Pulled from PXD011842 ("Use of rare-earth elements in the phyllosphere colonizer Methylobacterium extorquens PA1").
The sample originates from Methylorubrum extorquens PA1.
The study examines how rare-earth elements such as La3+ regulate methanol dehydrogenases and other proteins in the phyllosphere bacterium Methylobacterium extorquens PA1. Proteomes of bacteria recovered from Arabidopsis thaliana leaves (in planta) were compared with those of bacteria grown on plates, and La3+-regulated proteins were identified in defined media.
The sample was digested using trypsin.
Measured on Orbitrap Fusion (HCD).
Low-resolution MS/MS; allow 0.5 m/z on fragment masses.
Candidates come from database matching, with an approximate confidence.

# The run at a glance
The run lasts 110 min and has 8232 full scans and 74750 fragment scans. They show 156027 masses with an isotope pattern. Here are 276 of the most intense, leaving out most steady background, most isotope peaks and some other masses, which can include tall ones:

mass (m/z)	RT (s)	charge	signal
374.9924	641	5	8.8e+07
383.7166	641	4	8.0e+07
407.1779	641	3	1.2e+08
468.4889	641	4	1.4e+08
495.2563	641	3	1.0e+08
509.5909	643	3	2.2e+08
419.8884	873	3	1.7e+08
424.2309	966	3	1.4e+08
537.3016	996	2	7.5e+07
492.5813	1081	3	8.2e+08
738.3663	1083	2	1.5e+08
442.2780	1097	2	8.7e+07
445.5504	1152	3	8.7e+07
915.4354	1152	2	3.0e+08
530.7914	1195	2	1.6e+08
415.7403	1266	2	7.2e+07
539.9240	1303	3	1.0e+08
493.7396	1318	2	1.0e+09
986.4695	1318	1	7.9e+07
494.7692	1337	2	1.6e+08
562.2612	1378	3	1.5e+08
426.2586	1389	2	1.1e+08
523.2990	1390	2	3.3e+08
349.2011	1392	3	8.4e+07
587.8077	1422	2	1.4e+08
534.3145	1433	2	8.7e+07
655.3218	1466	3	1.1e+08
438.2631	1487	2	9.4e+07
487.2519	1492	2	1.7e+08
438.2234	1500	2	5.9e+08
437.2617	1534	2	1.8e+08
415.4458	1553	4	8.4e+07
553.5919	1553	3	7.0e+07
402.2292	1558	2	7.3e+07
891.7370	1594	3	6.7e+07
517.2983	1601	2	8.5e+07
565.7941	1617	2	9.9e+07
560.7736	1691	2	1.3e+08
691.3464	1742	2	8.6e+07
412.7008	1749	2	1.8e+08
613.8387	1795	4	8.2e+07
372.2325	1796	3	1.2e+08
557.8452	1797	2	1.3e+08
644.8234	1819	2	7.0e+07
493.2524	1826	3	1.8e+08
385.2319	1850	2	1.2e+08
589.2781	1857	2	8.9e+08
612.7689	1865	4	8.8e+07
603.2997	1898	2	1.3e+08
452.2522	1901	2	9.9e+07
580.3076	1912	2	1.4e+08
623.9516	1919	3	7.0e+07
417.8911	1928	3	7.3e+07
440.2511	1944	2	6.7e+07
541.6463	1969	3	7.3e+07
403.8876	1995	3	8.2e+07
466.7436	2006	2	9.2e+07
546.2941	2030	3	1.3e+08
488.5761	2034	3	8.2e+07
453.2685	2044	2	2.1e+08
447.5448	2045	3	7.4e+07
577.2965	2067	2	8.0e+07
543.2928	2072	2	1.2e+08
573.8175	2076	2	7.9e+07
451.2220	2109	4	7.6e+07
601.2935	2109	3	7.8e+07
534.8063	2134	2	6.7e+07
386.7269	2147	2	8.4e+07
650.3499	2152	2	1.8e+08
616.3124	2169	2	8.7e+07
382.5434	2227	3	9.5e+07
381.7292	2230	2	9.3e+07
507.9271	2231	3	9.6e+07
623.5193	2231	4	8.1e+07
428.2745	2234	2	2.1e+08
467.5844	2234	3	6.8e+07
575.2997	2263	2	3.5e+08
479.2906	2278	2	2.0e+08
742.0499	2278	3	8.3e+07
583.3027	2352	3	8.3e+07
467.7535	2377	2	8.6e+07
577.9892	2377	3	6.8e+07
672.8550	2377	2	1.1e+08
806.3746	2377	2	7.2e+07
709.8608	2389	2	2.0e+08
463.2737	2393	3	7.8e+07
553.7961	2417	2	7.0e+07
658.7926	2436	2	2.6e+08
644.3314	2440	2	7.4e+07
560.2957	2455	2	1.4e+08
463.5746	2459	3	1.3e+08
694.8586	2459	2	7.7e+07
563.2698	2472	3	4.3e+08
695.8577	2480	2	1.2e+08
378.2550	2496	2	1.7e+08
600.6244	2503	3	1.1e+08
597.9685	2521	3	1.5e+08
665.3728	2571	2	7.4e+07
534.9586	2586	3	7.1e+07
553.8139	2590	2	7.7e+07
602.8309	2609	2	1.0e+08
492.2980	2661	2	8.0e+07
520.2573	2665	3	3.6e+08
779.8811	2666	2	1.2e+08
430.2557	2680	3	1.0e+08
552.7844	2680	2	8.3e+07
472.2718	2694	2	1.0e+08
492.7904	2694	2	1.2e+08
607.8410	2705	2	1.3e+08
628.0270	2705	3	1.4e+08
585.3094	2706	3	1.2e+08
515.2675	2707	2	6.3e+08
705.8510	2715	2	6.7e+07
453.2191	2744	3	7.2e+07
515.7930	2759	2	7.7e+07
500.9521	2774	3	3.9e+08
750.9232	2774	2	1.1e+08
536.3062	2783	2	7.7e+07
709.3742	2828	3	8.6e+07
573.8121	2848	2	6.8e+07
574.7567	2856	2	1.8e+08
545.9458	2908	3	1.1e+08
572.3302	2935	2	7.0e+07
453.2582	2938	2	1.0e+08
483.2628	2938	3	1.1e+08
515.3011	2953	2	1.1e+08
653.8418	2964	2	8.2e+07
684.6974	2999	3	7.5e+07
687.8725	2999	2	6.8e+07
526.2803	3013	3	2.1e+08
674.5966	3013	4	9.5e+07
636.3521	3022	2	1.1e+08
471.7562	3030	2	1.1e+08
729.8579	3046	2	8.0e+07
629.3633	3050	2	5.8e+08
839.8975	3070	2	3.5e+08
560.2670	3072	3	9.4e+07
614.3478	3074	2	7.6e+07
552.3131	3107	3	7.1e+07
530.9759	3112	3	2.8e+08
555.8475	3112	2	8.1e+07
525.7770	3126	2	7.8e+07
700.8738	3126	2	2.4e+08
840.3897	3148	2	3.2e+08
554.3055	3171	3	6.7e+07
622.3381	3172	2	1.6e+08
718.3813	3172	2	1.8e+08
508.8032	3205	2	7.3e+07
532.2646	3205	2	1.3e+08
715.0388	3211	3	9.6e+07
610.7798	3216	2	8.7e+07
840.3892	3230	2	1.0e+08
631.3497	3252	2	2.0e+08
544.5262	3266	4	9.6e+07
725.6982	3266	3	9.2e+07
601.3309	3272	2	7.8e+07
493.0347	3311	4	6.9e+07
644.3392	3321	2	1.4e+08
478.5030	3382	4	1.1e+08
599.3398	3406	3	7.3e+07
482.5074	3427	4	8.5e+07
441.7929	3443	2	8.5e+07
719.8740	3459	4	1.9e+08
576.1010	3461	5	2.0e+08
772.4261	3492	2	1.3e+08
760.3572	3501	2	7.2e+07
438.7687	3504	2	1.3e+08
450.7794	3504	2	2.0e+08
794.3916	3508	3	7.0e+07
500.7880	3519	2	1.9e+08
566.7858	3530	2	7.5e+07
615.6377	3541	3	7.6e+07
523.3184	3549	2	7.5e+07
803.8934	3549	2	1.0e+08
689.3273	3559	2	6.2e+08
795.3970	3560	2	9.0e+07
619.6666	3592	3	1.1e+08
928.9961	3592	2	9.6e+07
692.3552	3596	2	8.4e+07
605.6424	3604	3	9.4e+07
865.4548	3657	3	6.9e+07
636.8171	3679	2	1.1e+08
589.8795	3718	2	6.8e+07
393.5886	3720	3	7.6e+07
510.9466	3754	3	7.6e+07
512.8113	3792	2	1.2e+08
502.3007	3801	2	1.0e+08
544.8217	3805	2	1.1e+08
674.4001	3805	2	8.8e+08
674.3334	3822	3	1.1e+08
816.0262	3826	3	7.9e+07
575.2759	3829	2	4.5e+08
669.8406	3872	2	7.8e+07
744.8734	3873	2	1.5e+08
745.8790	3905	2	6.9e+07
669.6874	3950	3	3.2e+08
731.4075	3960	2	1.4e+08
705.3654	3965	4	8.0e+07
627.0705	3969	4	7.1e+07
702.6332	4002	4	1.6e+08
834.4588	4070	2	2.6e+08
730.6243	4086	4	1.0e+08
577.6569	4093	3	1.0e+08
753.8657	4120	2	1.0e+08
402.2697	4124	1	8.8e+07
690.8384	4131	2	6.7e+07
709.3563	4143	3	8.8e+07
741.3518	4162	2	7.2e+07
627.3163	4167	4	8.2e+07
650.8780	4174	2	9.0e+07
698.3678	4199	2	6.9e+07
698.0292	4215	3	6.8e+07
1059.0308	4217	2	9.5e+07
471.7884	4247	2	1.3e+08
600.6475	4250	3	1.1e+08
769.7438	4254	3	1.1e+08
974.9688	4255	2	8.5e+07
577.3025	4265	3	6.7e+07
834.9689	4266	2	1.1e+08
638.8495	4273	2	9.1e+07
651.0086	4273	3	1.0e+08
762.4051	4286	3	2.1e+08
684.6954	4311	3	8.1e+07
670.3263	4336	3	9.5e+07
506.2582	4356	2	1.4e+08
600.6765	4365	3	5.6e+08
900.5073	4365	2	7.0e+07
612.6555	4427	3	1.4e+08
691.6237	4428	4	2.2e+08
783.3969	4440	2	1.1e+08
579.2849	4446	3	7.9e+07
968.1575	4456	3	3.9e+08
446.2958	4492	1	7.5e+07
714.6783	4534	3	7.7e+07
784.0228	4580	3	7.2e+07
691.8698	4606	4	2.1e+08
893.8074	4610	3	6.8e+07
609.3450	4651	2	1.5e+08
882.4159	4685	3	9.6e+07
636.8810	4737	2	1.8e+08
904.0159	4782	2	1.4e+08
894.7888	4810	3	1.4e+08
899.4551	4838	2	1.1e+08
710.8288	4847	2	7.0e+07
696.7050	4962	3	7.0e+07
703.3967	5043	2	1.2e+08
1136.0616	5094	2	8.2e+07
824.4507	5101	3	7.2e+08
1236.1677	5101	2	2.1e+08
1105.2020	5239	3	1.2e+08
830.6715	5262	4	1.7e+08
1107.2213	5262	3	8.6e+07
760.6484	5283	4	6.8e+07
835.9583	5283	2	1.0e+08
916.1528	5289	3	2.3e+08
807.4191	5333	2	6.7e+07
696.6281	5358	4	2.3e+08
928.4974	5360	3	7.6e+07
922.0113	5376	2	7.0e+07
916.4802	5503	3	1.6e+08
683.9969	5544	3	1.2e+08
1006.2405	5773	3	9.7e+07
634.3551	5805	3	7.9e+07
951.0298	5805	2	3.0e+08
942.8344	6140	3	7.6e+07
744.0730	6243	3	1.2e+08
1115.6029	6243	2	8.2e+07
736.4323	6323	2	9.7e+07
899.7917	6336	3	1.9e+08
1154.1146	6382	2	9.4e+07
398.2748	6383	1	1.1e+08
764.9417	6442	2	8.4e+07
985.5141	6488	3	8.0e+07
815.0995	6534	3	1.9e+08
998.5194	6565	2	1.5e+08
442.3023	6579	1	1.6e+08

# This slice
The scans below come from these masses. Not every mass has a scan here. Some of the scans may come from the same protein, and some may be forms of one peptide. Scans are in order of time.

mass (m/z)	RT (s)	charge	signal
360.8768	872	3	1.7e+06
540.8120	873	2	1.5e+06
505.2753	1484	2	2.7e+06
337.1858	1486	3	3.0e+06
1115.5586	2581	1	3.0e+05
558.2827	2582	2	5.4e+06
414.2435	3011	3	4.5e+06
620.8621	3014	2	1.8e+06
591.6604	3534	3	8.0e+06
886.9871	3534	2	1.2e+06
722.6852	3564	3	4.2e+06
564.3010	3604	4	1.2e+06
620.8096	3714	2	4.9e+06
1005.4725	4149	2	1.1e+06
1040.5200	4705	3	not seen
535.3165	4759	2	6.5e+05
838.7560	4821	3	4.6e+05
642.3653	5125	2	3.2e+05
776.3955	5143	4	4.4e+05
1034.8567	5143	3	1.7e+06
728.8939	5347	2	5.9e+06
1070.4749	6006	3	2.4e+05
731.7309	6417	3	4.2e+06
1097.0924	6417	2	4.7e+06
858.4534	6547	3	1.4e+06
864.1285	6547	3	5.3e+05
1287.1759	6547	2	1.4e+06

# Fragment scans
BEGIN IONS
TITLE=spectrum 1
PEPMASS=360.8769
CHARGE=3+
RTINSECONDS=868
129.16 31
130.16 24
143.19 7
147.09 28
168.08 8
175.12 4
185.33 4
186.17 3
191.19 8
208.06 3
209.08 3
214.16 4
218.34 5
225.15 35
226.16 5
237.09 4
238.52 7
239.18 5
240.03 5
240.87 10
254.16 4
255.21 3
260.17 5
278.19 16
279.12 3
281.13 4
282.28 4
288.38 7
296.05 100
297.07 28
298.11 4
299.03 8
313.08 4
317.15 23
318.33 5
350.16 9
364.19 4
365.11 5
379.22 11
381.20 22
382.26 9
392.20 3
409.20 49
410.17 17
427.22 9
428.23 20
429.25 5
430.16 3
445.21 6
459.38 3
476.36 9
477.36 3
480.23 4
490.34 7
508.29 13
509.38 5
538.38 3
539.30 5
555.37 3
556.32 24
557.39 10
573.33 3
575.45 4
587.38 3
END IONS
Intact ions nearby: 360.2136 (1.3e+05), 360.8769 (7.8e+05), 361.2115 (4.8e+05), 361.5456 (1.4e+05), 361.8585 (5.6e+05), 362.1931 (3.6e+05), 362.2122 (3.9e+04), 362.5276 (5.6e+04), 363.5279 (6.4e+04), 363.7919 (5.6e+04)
Peak annotations:
147.09	y1
260.17	y2
317.15	y3
445.21	y4
573.33	y5
225.15	b2
296.05	b3
409.20	b4
508.29	b5
129.16	y1-H2O
427.22	y4-H2O
428.23	y4-NH3
556.32	y5-NH3
381.20	a4
278.19	b3-H2O or y5-H2O++
410.17	b4 isotope
429.25	y4-NH3 isotope
509.38	b5 isotope
557.39	y5-NH3 isotope
Leading candidate: SHAIVQQGLK, 0.99
Source protein: Glutamate synthase [NADPH] large chain (BK022_15095, A0A1S1P404, Methylorubrum extorquens)

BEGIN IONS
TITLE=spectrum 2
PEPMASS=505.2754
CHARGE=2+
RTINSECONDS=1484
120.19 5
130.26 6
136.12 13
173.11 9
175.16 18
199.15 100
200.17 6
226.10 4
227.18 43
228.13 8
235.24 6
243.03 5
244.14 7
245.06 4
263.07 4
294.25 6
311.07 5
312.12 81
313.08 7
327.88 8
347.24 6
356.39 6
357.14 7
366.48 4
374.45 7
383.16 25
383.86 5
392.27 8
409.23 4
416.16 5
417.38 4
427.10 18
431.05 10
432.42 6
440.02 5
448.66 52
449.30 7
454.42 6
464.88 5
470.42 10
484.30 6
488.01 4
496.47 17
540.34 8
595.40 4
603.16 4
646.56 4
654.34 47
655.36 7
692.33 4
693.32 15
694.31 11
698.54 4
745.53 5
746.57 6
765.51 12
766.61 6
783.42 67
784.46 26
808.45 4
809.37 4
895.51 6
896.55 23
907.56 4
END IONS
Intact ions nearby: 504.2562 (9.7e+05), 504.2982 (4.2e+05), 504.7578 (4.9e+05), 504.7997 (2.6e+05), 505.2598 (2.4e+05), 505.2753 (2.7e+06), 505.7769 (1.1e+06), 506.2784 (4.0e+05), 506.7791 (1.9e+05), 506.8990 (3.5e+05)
Peak annotations:
175.16	y1
312.12	y2
427.10	y3
540.34	y4
654.34	y5
783.42	y6
392.27	y6++
896.55	y7
448.66	y7++
227.18	b2
356.39	b3
470.42	b4
698.54	b6
294.25	y2-H2O
409.23	y3-H2O
199.15	a2
496.47	precursor-H2O++
655.36	y5 isotope
784.46	y6 isotope
Leading candidate: ILENIDHR, 0.99
Source protein: Glutamate synthase [NADPH] large chain (BK022_15095, A0A1S1P404, Methylorubrum extorquens)

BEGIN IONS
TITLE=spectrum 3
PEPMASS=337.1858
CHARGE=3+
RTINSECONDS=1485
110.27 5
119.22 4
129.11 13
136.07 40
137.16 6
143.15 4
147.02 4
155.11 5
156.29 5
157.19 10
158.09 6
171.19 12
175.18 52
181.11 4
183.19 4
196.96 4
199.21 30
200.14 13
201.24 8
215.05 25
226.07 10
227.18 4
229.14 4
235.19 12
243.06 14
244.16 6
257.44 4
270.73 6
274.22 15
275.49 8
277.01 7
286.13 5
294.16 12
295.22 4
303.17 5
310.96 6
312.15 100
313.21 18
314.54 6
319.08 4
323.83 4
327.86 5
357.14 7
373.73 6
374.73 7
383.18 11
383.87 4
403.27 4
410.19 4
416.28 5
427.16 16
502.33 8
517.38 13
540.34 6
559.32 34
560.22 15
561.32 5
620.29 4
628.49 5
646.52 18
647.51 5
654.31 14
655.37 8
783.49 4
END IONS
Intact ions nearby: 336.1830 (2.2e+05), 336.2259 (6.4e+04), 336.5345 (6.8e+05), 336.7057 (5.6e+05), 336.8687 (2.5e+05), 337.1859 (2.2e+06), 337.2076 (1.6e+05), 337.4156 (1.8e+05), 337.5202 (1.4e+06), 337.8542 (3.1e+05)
The same neutral mass as scan 2, at another charge and at about the same time. Recurring here: scan 2's y1, y2, y3, y4, y5 and y6.
Peak annotations:
175.18	y1
312.15	y2
427.16	y3
540.34	y4
270.73	y4++
654.31	y5
783.49	y6
294.16	y2-H2O
383.18	y6-H2O++
199.21	a2
Leading candidate: ILENIDHR, 0.99
Source protein: Glutamate synthase [NADPH] large chain (BK022_15095, A0A1S1P404, Methylorubrum extorquens)

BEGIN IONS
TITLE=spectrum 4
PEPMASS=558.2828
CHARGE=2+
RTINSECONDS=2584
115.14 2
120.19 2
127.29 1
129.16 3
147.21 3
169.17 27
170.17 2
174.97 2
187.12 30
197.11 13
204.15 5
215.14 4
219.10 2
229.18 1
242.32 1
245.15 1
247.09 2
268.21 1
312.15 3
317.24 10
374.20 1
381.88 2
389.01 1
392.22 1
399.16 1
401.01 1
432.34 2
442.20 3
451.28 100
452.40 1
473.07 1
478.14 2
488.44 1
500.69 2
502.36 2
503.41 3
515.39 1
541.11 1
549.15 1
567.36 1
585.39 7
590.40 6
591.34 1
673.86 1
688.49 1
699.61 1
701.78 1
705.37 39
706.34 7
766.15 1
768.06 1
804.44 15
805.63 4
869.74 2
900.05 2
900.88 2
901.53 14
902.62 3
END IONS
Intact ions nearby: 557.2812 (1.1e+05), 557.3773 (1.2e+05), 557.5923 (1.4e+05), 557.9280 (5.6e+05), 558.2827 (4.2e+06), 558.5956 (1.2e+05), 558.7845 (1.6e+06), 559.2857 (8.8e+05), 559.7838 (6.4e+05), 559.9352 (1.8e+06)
Peak annotations:
147.21	y1
204.15	y2
317.24	y3
432.34	y4
503.41	y5
590.40	y6
705.37	y7
804.44	y8
901.53	y9
451.28	y9++
215.14	b2
312.15	b3
129.16	y1-H2O
197.11	b2-H2O
187.12	a2
585.39	a6
591.34	y6 isotope
706.34	y7 isotope
805.63	y8 isotope
902.62	y9 isotope
Leading candidate: DVPVDSADLGK, 0.99
Source protein: Glutamate synthase [NADPH] large chain (BK022_15095, A0A1S1P404, Methylorubrum extorquens)

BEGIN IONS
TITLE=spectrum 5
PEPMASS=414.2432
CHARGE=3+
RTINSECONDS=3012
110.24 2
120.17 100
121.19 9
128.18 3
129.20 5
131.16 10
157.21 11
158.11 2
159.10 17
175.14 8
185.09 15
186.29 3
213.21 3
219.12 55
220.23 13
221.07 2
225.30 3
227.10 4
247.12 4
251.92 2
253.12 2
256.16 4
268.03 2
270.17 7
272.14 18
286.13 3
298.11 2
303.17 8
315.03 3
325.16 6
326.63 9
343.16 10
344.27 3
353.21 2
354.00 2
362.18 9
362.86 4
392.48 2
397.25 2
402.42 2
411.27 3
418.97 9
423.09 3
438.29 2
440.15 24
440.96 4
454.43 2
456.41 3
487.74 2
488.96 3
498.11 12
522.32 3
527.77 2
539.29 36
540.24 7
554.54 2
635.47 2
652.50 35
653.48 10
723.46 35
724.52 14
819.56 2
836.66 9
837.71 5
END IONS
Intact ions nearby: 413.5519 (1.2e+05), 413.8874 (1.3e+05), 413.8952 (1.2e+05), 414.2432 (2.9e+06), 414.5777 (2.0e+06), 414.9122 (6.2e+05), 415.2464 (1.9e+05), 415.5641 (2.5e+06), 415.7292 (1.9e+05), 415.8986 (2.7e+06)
Peak annotations:
175.14	y1
303.17	y2
440.15	y3
539.29	y4
270.17	y4++
652.50	y5
326.63	y5++
723.46	y6
362.18	y6++
836.66	y7
418.97	y7++
454.43	y8++
498.11	y9++
247.12	b2
157.21	y1-H2O
522.32	y4-NH3
219.12	a2
120.17	imm(F)
440.96	y3 isotope
540.24	y4 isotope
653.48	y5 isotope
724.52	y6 isotope
837.71	y7 isotope
Leading candidate: FVSALALVHQR, 0.99
Source protein: Glutamate synthase [NADPH] large chain (BK022_15095, A0A1S1P404, Methylorubrum extorquens)

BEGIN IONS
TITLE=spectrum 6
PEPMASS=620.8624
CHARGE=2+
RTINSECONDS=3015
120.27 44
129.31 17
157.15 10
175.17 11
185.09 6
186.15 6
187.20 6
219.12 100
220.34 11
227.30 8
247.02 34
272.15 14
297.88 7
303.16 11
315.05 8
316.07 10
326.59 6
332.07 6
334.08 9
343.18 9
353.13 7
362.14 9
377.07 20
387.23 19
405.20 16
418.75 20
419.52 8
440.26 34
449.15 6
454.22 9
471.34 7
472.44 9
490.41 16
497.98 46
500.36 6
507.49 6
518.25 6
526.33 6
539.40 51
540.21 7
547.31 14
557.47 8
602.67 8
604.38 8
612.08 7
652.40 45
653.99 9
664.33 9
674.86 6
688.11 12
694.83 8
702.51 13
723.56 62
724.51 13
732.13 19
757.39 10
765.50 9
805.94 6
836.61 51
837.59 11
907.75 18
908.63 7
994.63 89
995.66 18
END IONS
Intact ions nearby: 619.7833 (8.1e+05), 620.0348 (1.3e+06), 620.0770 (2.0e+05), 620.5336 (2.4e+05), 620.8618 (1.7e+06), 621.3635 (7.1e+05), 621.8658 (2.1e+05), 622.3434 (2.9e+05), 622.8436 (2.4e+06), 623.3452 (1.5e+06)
Same neutral mass as scan 5, at another charge and at about the same time. Recurring here: that scan's y2, y3, y4, y5, y6, y7, y7++ and y9++.
Peak annotations:
175.17	y1
303.16	y2
440.26	y3
539.40	y4
652.40	y5
723.56	y6
836.61	y7
418.75	y7++
907.75	y8
994.63	y9
497.98	y9++
547.31	y10++
247.02	b2
405.20	b4
518.25	b5
702.51	b7
157.15	y1-H2O
387.23	b4-H2O
500.36	b5-H2O
219.12	a2
490.41	a5
612.08	precursor-H2O++
540.21	y4 isotope
724.51	y6 isotope
837.59	y7 isotope
908.63	y8 isotope
995.66	y9 isotope
Leading candidate: FVSALALVHQR, 0.99
Source protein: Glutamate synthase [NADPH] large chain (BK022_15095, A0A1S1P404, Methylorubrum extorquens)

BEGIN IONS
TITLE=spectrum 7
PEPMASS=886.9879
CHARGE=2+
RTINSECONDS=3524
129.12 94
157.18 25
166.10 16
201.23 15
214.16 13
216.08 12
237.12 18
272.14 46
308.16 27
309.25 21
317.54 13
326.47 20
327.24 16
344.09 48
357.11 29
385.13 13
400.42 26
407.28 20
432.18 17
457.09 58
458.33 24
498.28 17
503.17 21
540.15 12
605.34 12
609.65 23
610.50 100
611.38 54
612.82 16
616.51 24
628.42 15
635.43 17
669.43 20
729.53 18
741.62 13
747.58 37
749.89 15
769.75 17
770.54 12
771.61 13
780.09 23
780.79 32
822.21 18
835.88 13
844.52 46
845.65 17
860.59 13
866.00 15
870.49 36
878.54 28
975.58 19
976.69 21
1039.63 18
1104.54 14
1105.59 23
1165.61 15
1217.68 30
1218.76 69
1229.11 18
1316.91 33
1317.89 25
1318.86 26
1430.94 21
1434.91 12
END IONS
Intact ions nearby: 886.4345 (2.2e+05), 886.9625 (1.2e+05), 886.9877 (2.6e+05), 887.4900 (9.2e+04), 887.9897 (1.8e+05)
Peak annotations:
272.14	y2
400.42	y3
610.50	y5
747.58	y6
860.59	y7
975.58	y8
1104.54	y9
1217.68	y10
609.65	y10++
1316.91	y11
216.08	b2
344.09	b3
457.09	b4
669.43	b6
157.18	y1-H2O
729.53	y6-H2O
1317.89	y11 isotope
Leading candidate: NTQIVLEDLHPIQPR, 0.99
Source protein: Glutamate synthase [NADPH] large chain (BK022_15095, A0A1S1P404, Methylorubrum extorquens)

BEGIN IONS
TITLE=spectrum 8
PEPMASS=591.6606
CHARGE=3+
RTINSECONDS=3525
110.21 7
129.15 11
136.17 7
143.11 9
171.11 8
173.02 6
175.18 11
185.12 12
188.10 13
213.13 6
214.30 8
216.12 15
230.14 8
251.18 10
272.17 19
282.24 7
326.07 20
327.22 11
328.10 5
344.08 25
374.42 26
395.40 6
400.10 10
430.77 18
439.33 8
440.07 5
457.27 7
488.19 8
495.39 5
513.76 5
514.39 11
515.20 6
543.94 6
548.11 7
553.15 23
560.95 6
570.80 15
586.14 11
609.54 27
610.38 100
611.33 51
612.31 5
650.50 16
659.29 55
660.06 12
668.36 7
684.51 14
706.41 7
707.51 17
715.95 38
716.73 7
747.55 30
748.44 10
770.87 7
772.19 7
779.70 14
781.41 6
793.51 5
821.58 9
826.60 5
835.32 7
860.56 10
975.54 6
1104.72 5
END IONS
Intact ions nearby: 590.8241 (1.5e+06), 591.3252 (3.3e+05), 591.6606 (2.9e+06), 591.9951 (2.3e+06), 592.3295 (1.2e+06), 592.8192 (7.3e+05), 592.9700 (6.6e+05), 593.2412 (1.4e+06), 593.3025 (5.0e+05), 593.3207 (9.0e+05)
The same neutral mass as scan 7, at another charge and at about the same time. The peaks in common include that scan's b4, y2, y5, y6, y7, y8, y9 and y10++.
Peak annotations:
175.18	y1
272.17	y2
610.38	y5
747.55	y6
374.42	y6++
860.56	y7
430.77	y7++
975.54	y8
488.19	y8++
1104.72	y9
553.15	y9++
609.54	y10++
659.29	y11++
779.70	y13++
216.12	b2
344.08	b3
457.27	b4
513.76	b9++
495.39	y4-H2O
543.94	y9-H2O++
706.41	y12-H2O++
439.33	b4-H2O
781.41	b7-NH3
188.10	a2
326.07	b3-H2O or y8+++
400.10	y3 or b7++
110.21	imm(H)
611.33	y5 isotope
748.44	y6 isotope
Leading candidate: NTQIVLEDLHPIQPR, 0.99
Source protein: Glutamate synthase [NADPH] large chain (BK022_15095, A0A1S1P404, Methylorubrum extorquens)

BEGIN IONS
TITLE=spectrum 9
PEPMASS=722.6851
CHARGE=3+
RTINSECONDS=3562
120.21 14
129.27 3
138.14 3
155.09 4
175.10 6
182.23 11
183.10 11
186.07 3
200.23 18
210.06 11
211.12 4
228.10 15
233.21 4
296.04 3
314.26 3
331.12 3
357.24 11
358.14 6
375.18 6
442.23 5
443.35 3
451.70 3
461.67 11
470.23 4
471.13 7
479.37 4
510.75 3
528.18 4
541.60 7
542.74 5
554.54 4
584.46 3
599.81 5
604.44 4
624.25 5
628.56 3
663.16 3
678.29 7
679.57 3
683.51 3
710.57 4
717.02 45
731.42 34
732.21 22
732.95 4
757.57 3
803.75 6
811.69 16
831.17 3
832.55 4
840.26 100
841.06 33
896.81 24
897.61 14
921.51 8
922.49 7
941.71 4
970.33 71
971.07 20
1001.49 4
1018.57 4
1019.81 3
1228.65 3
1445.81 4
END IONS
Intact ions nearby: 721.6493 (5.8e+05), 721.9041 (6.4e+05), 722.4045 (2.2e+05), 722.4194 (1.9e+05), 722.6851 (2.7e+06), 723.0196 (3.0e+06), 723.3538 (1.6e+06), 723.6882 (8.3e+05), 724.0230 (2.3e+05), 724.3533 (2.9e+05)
Peak annotations:
175.10	y1
331.12	y2
921.51	y7
461.67	y7++
731.42	y13++
811.69	y14++
840.26	y15++
896.81	y16++
970.33	y17++
228.10	b2
375.18	b3
314.26	y2-NH3
442.23	y3-H2O
1018.57	y8-H2O
210.06	b2-H2O
357.24	b3-H2O
470.23	b4-H2O
528.18	b5-NH3
200.23	a2
717.02	precursor-H2O+++
120.21	imm(F)
Leading candidate: QVFIGC[Carbamidomethyl]PASVADQDAFERR, 0.99
Source protein: Glutamate synthase [NADPH] large chain (BK022_15095, A0A1S1P404, Methylorubrum extorquens)

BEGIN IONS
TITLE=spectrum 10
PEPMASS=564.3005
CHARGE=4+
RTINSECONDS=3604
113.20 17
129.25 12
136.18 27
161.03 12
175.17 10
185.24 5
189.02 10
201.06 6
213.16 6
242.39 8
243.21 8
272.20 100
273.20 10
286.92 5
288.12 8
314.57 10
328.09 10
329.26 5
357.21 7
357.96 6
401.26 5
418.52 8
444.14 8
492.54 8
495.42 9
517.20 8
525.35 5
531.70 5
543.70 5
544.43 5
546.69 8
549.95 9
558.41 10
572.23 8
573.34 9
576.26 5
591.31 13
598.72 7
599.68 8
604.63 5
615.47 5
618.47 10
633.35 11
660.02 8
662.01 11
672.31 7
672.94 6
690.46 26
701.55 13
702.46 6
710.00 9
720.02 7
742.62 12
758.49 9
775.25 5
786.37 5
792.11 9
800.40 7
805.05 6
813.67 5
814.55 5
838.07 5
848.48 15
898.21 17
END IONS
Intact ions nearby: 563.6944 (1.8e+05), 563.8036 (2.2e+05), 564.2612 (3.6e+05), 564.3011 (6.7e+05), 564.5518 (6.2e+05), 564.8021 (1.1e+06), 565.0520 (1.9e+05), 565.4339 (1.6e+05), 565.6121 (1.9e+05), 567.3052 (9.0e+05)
Peak annotations:
175.17	y1
272.20	y2
189.02	b2
288.12	b3
401.26	b4
618.47	b11++
662.01	b17+++
161.03	a2
136.18	imm(Y)
Leading candidate: GMVLVHQLGHYYLDLKDPR, 0.98
Source protein: Glutamate synthase [NADPH] large chain (BK022_15095, A0A1S1P404, Methylorubrum extorquens)

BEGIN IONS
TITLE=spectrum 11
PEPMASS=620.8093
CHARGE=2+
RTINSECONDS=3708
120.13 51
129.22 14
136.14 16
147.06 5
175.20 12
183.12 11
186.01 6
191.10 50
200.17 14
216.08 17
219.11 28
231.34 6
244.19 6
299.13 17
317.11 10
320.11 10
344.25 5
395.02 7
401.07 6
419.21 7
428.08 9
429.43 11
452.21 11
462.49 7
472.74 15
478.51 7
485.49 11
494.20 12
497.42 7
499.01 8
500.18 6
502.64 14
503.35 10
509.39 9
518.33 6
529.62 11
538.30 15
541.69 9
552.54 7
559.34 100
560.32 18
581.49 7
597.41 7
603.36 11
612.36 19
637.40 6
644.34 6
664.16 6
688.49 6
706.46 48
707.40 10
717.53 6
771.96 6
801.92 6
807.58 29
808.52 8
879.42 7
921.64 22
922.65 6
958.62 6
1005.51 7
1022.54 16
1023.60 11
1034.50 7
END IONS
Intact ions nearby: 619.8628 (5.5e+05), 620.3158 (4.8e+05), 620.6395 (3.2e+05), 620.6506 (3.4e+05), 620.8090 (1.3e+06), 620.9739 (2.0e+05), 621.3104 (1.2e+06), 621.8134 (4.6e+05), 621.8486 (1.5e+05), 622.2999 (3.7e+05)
Peak annotations:
175.20	y1
559.34	y4
706.46	y5
807.58	y6
921.64	y7
1022.54	y8
219.11	b2
320.11	b3
344.25	y2-NH3
688.49	y5-H2O
1005.51	y8-NH3
518.33	b5-NH3
191.10	a2
560.32	y4 isotope
707.40	y5 isotope
808.52	y6 isotope
922.65	y7 isotope
1023.60	y8 isotope
Leading candidate: FATNTFPTWR, 0.99
Source protein: Glutamate synthase [NADPH] large chain (BK022_15095, A0A1S1P404, Methylorubrum extorquens)

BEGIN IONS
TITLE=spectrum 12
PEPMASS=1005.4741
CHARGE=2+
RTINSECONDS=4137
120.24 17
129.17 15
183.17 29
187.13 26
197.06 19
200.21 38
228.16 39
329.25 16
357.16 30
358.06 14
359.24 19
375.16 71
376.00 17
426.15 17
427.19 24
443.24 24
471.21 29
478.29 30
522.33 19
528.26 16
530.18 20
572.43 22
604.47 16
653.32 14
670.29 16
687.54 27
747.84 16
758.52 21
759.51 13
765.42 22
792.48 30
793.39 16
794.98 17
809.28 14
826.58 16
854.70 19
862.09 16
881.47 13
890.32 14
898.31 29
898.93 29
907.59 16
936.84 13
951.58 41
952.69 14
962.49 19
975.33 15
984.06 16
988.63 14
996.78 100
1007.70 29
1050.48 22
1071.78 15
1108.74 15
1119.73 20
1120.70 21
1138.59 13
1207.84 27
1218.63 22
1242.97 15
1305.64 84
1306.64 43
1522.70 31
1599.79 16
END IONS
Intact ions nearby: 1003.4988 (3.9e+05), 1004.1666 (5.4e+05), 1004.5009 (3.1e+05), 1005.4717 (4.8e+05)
Relative to scan 9, the neutral mass is about 156.10 Da lighter. The peaks in common include scan 9's b2 and b3. Shifted by that mass, divided by the ion's charge: scan 9's y7 to 765.42 (y6 here), y13++ to 653.32 (y12++ here).
Peak annotations:
522.33	y4
765.42	y6
951.58	y8
1050.48	y9
1305.64	y12
653.32	y12++
1522.70	y14
228.16	b2
375.16	b3
357.16	b3-H2O
471.21	b4-NH3
528.26	b5-NH3
200.21	a2
996.78	precursor-H2O++
120.24	imm(F)
376.00	b3 isotope
952.69	y8 isotope
1306.64	y12 isotope
Leading candidate: QVFIGC[Carbamidomethyl]PASVADQDAFER, 0.99
Source protein: Glutamate synthase [NADPH] large chain (BK022_15095, A0A1S1P404, Methylorubrum extorquens)

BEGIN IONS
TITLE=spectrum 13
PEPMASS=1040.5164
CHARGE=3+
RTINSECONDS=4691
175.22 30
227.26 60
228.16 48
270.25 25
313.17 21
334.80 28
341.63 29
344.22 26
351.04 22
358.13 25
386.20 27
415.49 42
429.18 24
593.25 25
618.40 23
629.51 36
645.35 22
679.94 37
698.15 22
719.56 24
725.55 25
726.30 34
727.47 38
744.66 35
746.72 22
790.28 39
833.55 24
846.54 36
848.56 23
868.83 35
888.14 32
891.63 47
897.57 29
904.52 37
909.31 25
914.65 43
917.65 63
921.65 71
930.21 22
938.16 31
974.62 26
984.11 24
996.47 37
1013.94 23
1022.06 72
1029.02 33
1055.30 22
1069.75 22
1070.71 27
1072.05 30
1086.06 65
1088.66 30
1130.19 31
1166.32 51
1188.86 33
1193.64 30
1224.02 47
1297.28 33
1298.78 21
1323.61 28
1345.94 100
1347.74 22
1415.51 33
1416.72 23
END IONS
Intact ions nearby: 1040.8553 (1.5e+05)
Peak annotations: nothing assigned
Leading candidate: no confident match

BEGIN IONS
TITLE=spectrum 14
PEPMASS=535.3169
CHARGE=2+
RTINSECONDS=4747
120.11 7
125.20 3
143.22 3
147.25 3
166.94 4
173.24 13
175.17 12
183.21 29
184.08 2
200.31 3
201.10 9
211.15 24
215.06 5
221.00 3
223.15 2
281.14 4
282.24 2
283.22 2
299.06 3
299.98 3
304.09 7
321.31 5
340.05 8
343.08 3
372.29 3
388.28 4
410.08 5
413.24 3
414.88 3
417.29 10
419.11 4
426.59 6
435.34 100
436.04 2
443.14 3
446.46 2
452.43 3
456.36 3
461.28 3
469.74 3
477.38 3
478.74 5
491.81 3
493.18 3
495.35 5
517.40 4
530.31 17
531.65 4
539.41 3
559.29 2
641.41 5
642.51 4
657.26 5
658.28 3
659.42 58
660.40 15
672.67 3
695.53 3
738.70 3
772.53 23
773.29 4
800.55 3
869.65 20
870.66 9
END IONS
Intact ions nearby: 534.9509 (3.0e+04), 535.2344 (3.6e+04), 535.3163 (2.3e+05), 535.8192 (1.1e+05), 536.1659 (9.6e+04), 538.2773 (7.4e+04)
Peak annotations: nothing assigned
Leading candidate: no reliable match

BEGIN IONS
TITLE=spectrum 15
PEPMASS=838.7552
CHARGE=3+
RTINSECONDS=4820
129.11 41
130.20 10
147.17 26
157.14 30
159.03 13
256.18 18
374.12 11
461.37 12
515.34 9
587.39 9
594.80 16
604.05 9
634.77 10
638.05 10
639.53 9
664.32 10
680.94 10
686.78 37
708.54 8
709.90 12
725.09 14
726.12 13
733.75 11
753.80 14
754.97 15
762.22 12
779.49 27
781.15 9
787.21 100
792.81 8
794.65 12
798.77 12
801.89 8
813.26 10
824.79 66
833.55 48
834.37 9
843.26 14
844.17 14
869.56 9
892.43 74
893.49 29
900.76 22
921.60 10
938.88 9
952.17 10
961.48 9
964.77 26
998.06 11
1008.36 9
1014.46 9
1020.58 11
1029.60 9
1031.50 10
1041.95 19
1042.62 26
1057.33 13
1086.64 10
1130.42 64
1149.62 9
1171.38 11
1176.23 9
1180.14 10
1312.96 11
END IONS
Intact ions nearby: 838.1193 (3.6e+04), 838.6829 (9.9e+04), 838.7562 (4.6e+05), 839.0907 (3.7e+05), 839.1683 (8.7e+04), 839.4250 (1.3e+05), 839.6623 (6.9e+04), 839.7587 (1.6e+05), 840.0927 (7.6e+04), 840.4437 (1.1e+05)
Peak annotations:
147.17	y1
892.43	y7
1029.60	y8
515.34	y8++
779.49	y14++
964.77	y17++
1086.64	y19++
1130.42	y20++
787.21	y21+++
157.14	b1
256.18	b2
587.39	b5
1014.46	b9
664.32	b12++
1041.95	b19++
129.11	a1 or y1-H2O
686.78	y12++ or y18+++
159.03	imm(W)
893.49	y7 isotope
Leading candidate: [Carbamyl]-IVSDEEIKGELASAHPYAEWVK, 0.80
Source protein: Glutamate synthase [NADPH] large chain (BK022_15095, A0A1S1P404, Methylorubrum extorquens), if the peptide is right

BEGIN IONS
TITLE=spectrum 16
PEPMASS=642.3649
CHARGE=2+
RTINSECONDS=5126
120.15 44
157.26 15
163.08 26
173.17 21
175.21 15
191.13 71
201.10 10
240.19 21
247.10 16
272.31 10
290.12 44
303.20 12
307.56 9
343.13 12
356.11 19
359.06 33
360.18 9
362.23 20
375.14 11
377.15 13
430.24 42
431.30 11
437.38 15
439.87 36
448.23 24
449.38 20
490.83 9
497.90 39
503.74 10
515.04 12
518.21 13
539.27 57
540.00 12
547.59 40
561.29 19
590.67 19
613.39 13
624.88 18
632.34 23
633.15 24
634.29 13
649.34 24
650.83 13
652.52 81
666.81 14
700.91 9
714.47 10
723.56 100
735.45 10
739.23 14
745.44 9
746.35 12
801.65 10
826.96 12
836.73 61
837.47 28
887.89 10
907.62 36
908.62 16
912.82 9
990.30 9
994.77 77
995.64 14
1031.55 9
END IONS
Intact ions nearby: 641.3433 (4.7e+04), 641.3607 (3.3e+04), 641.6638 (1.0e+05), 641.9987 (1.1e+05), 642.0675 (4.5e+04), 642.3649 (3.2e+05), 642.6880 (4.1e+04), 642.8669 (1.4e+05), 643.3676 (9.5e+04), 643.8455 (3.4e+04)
Against scan 6, this peptide measures about 43.01 Da heavier. Shared peaks include scan 6's y4, y5, y6, y7, y8, y9, y9++ and y10++. Shifted by that mass: that scan's b2 to 290.12, b4 to 448.23, b5 to 561.29, b7 to 745.44.
Peak annotations:
175.21	y1
303.20	y2
539.27	y4
652.52	y5
723.56	y6
362.23	y6++
836.73	y7
907.62	y8
994.77	y9
497.90	y9++
547.59	y10++
191.13	b1
290.12	b2
377.15	b3
448.23	b4
561.29	b5
632.34	b6
745.44	b7
272.31	b2-H2O
359.06	b3-H2O
430.24	b4-H2O
163.08	a1
120.15	imm(F)
360.18	b3-H2O isotope
431.30	b4-H2O isotope
908.62	y8 isotope
995.64	y9 isotope
Leading candidate: [Carbamyl]-FVSALALVHQR, 0.85
Source protein: Glutamate synthase [NADPH] large chain (BK022_15095, A0A1S1P404, Methylorubrum extorquens)

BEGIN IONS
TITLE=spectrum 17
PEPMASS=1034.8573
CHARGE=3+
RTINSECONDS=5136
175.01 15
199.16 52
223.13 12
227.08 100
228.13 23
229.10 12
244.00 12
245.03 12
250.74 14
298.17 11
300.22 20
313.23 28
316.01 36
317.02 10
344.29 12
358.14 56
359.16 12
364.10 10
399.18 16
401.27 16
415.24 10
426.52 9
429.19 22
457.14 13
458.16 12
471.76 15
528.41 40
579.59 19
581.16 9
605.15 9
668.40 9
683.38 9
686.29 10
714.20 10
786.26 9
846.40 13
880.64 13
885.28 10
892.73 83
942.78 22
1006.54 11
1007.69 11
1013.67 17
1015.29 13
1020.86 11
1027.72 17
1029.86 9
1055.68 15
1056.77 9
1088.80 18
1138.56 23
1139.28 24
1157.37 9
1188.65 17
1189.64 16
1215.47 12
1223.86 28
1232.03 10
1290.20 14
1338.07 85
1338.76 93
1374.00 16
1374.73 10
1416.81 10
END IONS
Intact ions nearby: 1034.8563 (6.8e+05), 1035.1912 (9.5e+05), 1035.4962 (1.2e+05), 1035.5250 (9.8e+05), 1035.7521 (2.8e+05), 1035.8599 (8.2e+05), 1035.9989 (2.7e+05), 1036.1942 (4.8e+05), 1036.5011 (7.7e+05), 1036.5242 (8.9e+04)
Peak annotations:
244.00	y2
344.29	y6++
1055.68	y10
528.41	y10++
846.40	y17++
1223.86	y25++
1338.07	y27++
227.08	b2
358.14	b3
429.19	b4
199.16	a2
1138.56	y23++ or y11-H2O
359.16	b3 isotope
1056.77	y10 isotope
Leading candidate: LLMAPMAVTGQEAVGSMGSDTPLSALSDKPK, 0.90
Source protein: Glutamate synthase [NADPH] large chain (BK022_15095, A0A1S1P404, Methylorubrum extorquens)

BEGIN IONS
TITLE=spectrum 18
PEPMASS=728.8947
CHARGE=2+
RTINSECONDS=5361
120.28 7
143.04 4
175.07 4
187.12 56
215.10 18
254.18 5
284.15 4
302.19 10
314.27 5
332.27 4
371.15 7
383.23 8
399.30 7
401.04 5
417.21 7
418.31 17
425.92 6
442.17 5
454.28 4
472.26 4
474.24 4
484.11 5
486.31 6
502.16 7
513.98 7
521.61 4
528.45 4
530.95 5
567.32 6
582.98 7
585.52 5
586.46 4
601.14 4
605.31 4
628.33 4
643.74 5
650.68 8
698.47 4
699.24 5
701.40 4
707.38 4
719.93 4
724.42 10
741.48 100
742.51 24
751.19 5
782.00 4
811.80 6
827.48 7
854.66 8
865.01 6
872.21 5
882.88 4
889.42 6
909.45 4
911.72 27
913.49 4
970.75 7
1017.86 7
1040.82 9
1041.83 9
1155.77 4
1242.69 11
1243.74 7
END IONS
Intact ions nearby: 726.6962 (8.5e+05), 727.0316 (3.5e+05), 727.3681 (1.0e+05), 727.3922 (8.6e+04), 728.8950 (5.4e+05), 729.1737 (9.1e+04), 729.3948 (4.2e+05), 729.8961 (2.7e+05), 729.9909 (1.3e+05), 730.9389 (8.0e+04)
Peak annotations:
175.07	y1
418.31	y3
741.48	y6
854.66	y7
911.72	y8
1040.82	y9
1155.77	y10
1242.69	y11
215.10	b2
302.19	b3
417.21	b4
724.42	y6-NH3
284.15	b3-H2O
399.30	b4-H2O
698.47	b7-H2O
187.12	a2
742.51	y6 isotope
1243.74	y11 isotope
Leading candidate: TLSDEGLPLLGWR, 0.99
Source protein: Glutamate synthase [NADPH] large chain (BK022_15095, A0A1S1P404, Methylorubrum extorquens)

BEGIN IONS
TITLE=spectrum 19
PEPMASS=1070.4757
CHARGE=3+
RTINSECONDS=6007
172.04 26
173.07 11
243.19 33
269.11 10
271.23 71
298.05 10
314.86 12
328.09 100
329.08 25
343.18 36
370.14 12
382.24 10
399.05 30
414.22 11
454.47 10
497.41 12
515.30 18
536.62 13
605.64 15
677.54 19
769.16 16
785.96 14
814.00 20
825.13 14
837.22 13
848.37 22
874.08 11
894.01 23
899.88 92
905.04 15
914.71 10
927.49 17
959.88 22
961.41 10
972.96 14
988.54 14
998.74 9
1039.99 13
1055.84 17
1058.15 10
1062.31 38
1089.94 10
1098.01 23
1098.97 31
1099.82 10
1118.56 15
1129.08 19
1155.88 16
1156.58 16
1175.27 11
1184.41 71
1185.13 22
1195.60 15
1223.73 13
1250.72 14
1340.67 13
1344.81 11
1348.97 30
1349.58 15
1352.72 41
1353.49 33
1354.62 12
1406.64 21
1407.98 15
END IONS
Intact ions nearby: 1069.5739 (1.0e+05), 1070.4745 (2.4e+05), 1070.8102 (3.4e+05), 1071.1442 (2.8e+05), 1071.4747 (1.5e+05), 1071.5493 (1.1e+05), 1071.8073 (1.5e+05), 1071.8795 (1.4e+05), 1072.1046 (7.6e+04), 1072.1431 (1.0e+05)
Peak annotations:
1118.56	y9
1352.72	y11
1098.01	y19++
1155.88	y20++
1184.41	y21++
1348.97	y24++
899.88	y24+++
172.04	b2
271.23	b3
328.09	b4
399.05	b5
243.19	a3
961.41	y16++ or y26+++
Leading candidate: [Carbamyl]-GAVGADPTMGDGC[Carbamidomethyl]GILTQIPHGFFSEEC[Carbamidomethyl]SR, 0.40
Source protein: Glutamate synthase [NADPH] large chain (BK022_15095, A0A1S1P404, Methylorubrum extorquens), if the peptide is right

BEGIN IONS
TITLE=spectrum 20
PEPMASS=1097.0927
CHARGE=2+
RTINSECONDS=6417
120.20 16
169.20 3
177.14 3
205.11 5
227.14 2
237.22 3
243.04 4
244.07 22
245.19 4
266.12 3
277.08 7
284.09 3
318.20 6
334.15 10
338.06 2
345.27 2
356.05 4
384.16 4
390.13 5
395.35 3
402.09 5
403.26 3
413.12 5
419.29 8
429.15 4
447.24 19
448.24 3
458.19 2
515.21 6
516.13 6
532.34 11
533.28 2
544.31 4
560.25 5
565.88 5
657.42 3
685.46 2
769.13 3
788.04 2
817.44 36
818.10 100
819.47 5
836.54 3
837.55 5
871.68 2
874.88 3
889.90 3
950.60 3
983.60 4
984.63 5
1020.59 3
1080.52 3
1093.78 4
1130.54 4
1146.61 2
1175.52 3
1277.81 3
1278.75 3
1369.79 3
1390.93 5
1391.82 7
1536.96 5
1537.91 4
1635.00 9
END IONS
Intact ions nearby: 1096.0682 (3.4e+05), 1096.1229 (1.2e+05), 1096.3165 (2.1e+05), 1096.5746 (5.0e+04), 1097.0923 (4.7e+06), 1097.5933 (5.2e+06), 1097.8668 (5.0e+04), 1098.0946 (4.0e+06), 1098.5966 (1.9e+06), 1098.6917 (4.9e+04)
Peak annotations:
244.07	y2
836.54	y7
1020.59	y9
1536.96	y14
769.13	y14++
817.44	y15++
318.20	b3
447.24	b4
560.25	b5
657.42	b6
227.14	y2-NH3
819.47	y7-NH3
429.15	b4-H2O
419.29	a4
532.34	a5
120.20	imm(F)
448.24	b4 isotope
1537.91	y14 isotope
Leading candidate: LGFELPPAGQYAIGQFFLPK, 0.90
Source protein: Glutamate synthase [NADPH] large chain (BK022_15095, A0A1S1P404, Methylorubrum extorquens)

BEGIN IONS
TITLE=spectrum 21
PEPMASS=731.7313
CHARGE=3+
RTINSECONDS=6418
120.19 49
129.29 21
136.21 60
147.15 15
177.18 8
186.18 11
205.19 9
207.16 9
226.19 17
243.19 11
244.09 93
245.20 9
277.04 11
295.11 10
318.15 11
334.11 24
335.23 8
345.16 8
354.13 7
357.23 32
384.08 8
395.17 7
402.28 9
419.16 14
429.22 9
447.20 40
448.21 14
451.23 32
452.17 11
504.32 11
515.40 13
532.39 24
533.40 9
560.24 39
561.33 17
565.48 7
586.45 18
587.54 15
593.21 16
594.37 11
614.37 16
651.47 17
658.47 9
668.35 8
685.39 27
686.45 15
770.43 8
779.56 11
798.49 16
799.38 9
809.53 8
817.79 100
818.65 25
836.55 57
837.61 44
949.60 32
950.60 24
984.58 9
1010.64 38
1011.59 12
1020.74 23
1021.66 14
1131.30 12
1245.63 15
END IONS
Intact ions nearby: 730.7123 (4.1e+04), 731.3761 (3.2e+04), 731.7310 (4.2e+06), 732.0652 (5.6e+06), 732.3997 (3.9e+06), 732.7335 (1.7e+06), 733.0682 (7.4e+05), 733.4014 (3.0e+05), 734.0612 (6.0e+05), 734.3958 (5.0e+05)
The same neutral mass as scan 20, at another charge and at about the same time. Shared peaks include that scan's b3, b4, b5, y2, y7, y9 and y15++.
Peak annotations:
147.15	y1
244.09	y2
357.23	y3
504.32	y4
651.47	y5
779.56	y6
836.55	y7
949.60	y8
1020.74	y9
817.79	y15++
318.15	b3
447.20	b4
560.24	b5
1010.64	b10
226.19	y2-H2O
429.22	b4-H2O
532.39	a5
120.19	imm(F)
136.21	imm(Y)
448.21	b4 isotope
561.33	b5 isotope
950.60	y8 isotope
1011.59	b10 isotope
1021.66	y9 isotope
Leading candidate: LGFELPPAGQYAIGQFFLPK, 0.99
Source protein: Glutamate synthase [NADPH] large chain (BK022_15095, A0A1S1P404, Methylorubrum extorquens)

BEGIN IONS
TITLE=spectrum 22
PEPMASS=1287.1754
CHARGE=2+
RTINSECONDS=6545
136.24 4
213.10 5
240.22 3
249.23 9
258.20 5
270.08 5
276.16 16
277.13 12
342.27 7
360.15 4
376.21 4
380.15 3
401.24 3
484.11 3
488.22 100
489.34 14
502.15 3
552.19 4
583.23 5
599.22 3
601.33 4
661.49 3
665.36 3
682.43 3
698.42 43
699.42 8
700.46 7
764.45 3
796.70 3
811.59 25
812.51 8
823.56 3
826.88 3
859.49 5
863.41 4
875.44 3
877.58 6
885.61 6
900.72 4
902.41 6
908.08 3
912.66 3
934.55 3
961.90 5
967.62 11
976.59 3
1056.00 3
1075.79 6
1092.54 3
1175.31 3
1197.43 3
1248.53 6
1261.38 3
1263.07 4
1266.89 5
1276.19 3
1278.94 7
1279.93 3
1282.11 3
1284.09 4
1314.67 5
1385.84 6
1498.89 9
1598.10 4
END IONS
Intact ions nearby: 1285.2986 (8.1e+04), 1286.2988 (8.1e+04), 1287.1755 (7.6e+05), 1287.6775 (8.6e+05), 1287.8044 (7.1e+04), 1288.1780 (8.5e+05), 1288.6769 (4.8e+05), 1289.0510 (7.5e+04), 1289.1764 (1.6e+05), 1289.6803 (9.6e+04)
Peak annotations:
276.16	y2
488.22	y4
601.33	y5
698.42	y6
811.59	y7
967.62	y9
1314.67	y12
1385.84	y13
1498.89	y14
1598.10	y15
376.21	b3
764.45	b7
877.58	b8
976.59	b9
1075.79	b10
258.20	y2-H2O
859.49	b8-H2O
249.23	a2
489.34	y4 isotope
699.42	y6 isotope
812.51	y7 isotope
Leading candidate: YIVTDDGLVVLASEMGVLPIPDEK, 0.99
Source protein: Glutamate synthase [NADPH] large chain (BK022_15095, A0A1S1P404, Methylorubrum extorquens)

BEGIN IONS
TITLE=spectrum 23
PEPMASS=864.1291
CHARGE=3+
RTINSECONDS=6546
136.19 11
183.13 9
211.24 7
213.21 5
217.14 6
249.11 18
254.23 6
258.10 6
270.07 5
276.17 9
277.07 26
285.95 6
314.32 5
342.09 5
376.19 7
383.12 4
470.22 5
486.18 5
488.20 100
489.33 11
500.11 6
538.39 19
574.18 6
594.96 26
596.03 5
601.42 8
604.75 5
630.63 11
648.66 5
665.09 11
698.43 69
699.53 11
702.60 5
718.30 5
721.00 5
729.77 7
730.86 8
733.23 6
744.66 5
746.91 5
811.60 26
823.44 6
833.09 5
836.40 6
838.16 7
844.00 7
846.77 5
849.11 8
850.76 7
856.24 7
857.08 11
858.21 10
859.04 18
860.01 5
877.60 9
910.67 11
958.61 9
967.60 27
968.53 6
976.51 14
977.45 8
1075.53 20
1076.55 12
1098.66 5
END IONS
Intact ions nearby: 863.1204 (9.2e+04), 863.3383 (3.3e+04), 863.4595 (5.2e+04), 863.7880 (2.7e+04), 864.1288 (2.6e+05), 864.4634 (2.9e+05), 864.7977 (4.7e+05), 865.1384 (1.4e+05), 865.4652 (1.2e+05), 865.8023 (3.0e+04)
Peak annotations:
276.17	y2
488.20	y4
601.42	y5
698.43	y6
811.60	y7
910.67	y8
967.60	y9
857.08	y16++
277.07	b2
376.19	b3
877.60	b8
976.51	b9
1075.53	b10
538.39	b10++
594.96	b11++
630.63	b12++
258.10	y2-H2O
470.22	y4-H2O
958.61	b9-H2O
665.09	b13-H2O++
249.11	a2
136.19	imm(Y)
489.33	y4 isotope
699.53	y6 isotope
968.53	y9 isotope
977.45	b9 isotope
1076.55	b10 isotope
Leading candidate: YIVTDDGLVVLASEM[Oxidation]GVLPIPDEK as its M+1 isotope, 0.90
Source protein: Glutamate synthase [NADPH] large chain (BK022_15095, A0A1S1P404, Methylorubrum extorquens)

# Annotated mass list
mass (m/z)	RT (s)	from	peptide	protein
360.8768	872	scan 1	SHAIVQQGLK	Glutamate synthase [NADPH] large chain (A0A1S1P404)
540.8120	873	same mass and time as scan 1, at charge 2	SHAIVQQGLK	Glutamate synthase [NADPH] large chain (A0A1S1P404)
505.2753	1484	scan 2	ILENIDHR	Glutamate synthase [NADPH] large chain (A0A1S1P404)
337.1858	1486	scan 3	ILENIDHR	Glutamate synthase [NADPH] large chain (A0A1S1P404)
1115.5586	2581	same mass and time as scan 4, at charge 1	DVPVDSADLGK	Glutamate synthase [NADPH] large chain (A0A1S1P404)
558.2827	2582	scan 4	DVPVDSADLGK	Glutamate synthase [NADPH] large chain (A0A1S1P404)
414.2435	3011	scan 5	FVSALALVHQR	Glutamate synthase [NADPH] large chain (A0A1S1P404)
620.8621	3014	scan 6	FVSALALVHQR	Glutamate synthase [NADPH] large chain (A0A1S1P404)
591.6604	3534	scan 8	NTQIVLEDLHPIQPR	Glutamate synthase [NADPH] large chain (A0A1S1P404)
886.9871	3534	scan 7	NTQIVLEDLHPIQPR	Glutamate synthase [NADPH] large chain (A0A1S1P404)
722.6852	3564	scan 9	QVFIGC[Carbamidomethyl]PASVADQDAFERR	Glutamate synthase [NADPH] large chain (A0A1S1P404)
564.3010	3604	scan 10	GMVLVHQLGHYYLDLKDPR	Glutamate synthase [NADPH] large chain (A0A1S1P404)
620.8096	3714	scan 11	FATNTFPTWR	Glutamate synthase [NADPH] large chain (A0A1S1P404)
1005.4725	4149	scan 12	QVFIGC[Carbamidomethyl]PASVADQDAFER	Glutamate synthase [NADPH] large chain (A0A1S1P404)
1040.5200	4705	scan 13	not assigned	-
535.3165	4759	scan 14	not assigned	-
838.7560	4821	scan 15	[Carbamyl]-IVSDEEIKGELASAHPYAEWVK (uncertain)	Glutamate synthase [NADPH] large chain (A0A1S1P404), if the peptide is right
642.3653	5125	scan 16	[Carbamyl]-FVSALALVHQR	Glutamate synthase [NADPH] large chain (A0A1S1P404)
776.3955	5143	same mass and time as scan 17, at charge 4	LLMAPMAVTGQEAVGSMGSDTPLSALSDKPK	Glutamate synthase [NADPH] large chain (A0A1S1P404)
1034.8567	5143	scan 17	LLMAPMAVTGQEAVGSMGSDTPLSALSDKPK	Glutamate synthase [NADPH] large chain (A0A1S1P404)
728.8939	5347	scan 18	TLSDEGLPLLGWR	Glutamate synthase [NADPH] large chain (A0A1S1P404)
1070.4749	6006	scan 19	[Carbamyl]-GAVGADPTMGDGC[Carbamidomethyl]GILTQIPHGFFSEEC[Carbamidomethyl]SR (only a guess)	Glutamate synthase [NADPH] large chain (A0A1S1P404), if the peptide is right
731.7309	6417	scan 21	LGFELPPAGQYAIGQFFLPK	Glutamate synthase [NADPH] large chain (A0A1S1P404)
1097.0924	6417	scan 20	LGFELPPAGQYAIGQFFLPK	Glutamate synthase [NADPH] large chain (A0A1S1P404)
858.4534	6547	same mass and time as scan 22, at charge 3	YIVTDDGLVVLASEMGVLPIPDEK	Glutamate synthase [NADPH] large chain (A0A1S1P404)
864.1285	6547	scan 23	YIVTDDGLVVLASEM[Oxidation]GVLPIPDEK as its M+1 isotope	Glutamate synthase [NADPH] large chain (A0A1S1P404)
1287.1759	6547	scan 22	YIVTDDGLVVLASEMGVLPIPDEK	Glutamate synthase [NADPH] large chain (A0A1S1P404)

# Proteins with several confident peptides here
- Scans 1, 2, 3, 4, 5, 6, 7, 8, 9, 10, 11, 12, 16, 17, 18, 20, 21, 22 and 23: 13 peptides of Glutamate synthase [NADPH] large chain (BK022_15095, A0A1S1P404, Methylorubrum extorquens). These scans cover residues 64-81, 112-131, 146-169, 180-198, 235-274, 409-432, 476-490 and 514-544 of its 1572 residues. Scans 15 and 19 may belong here too.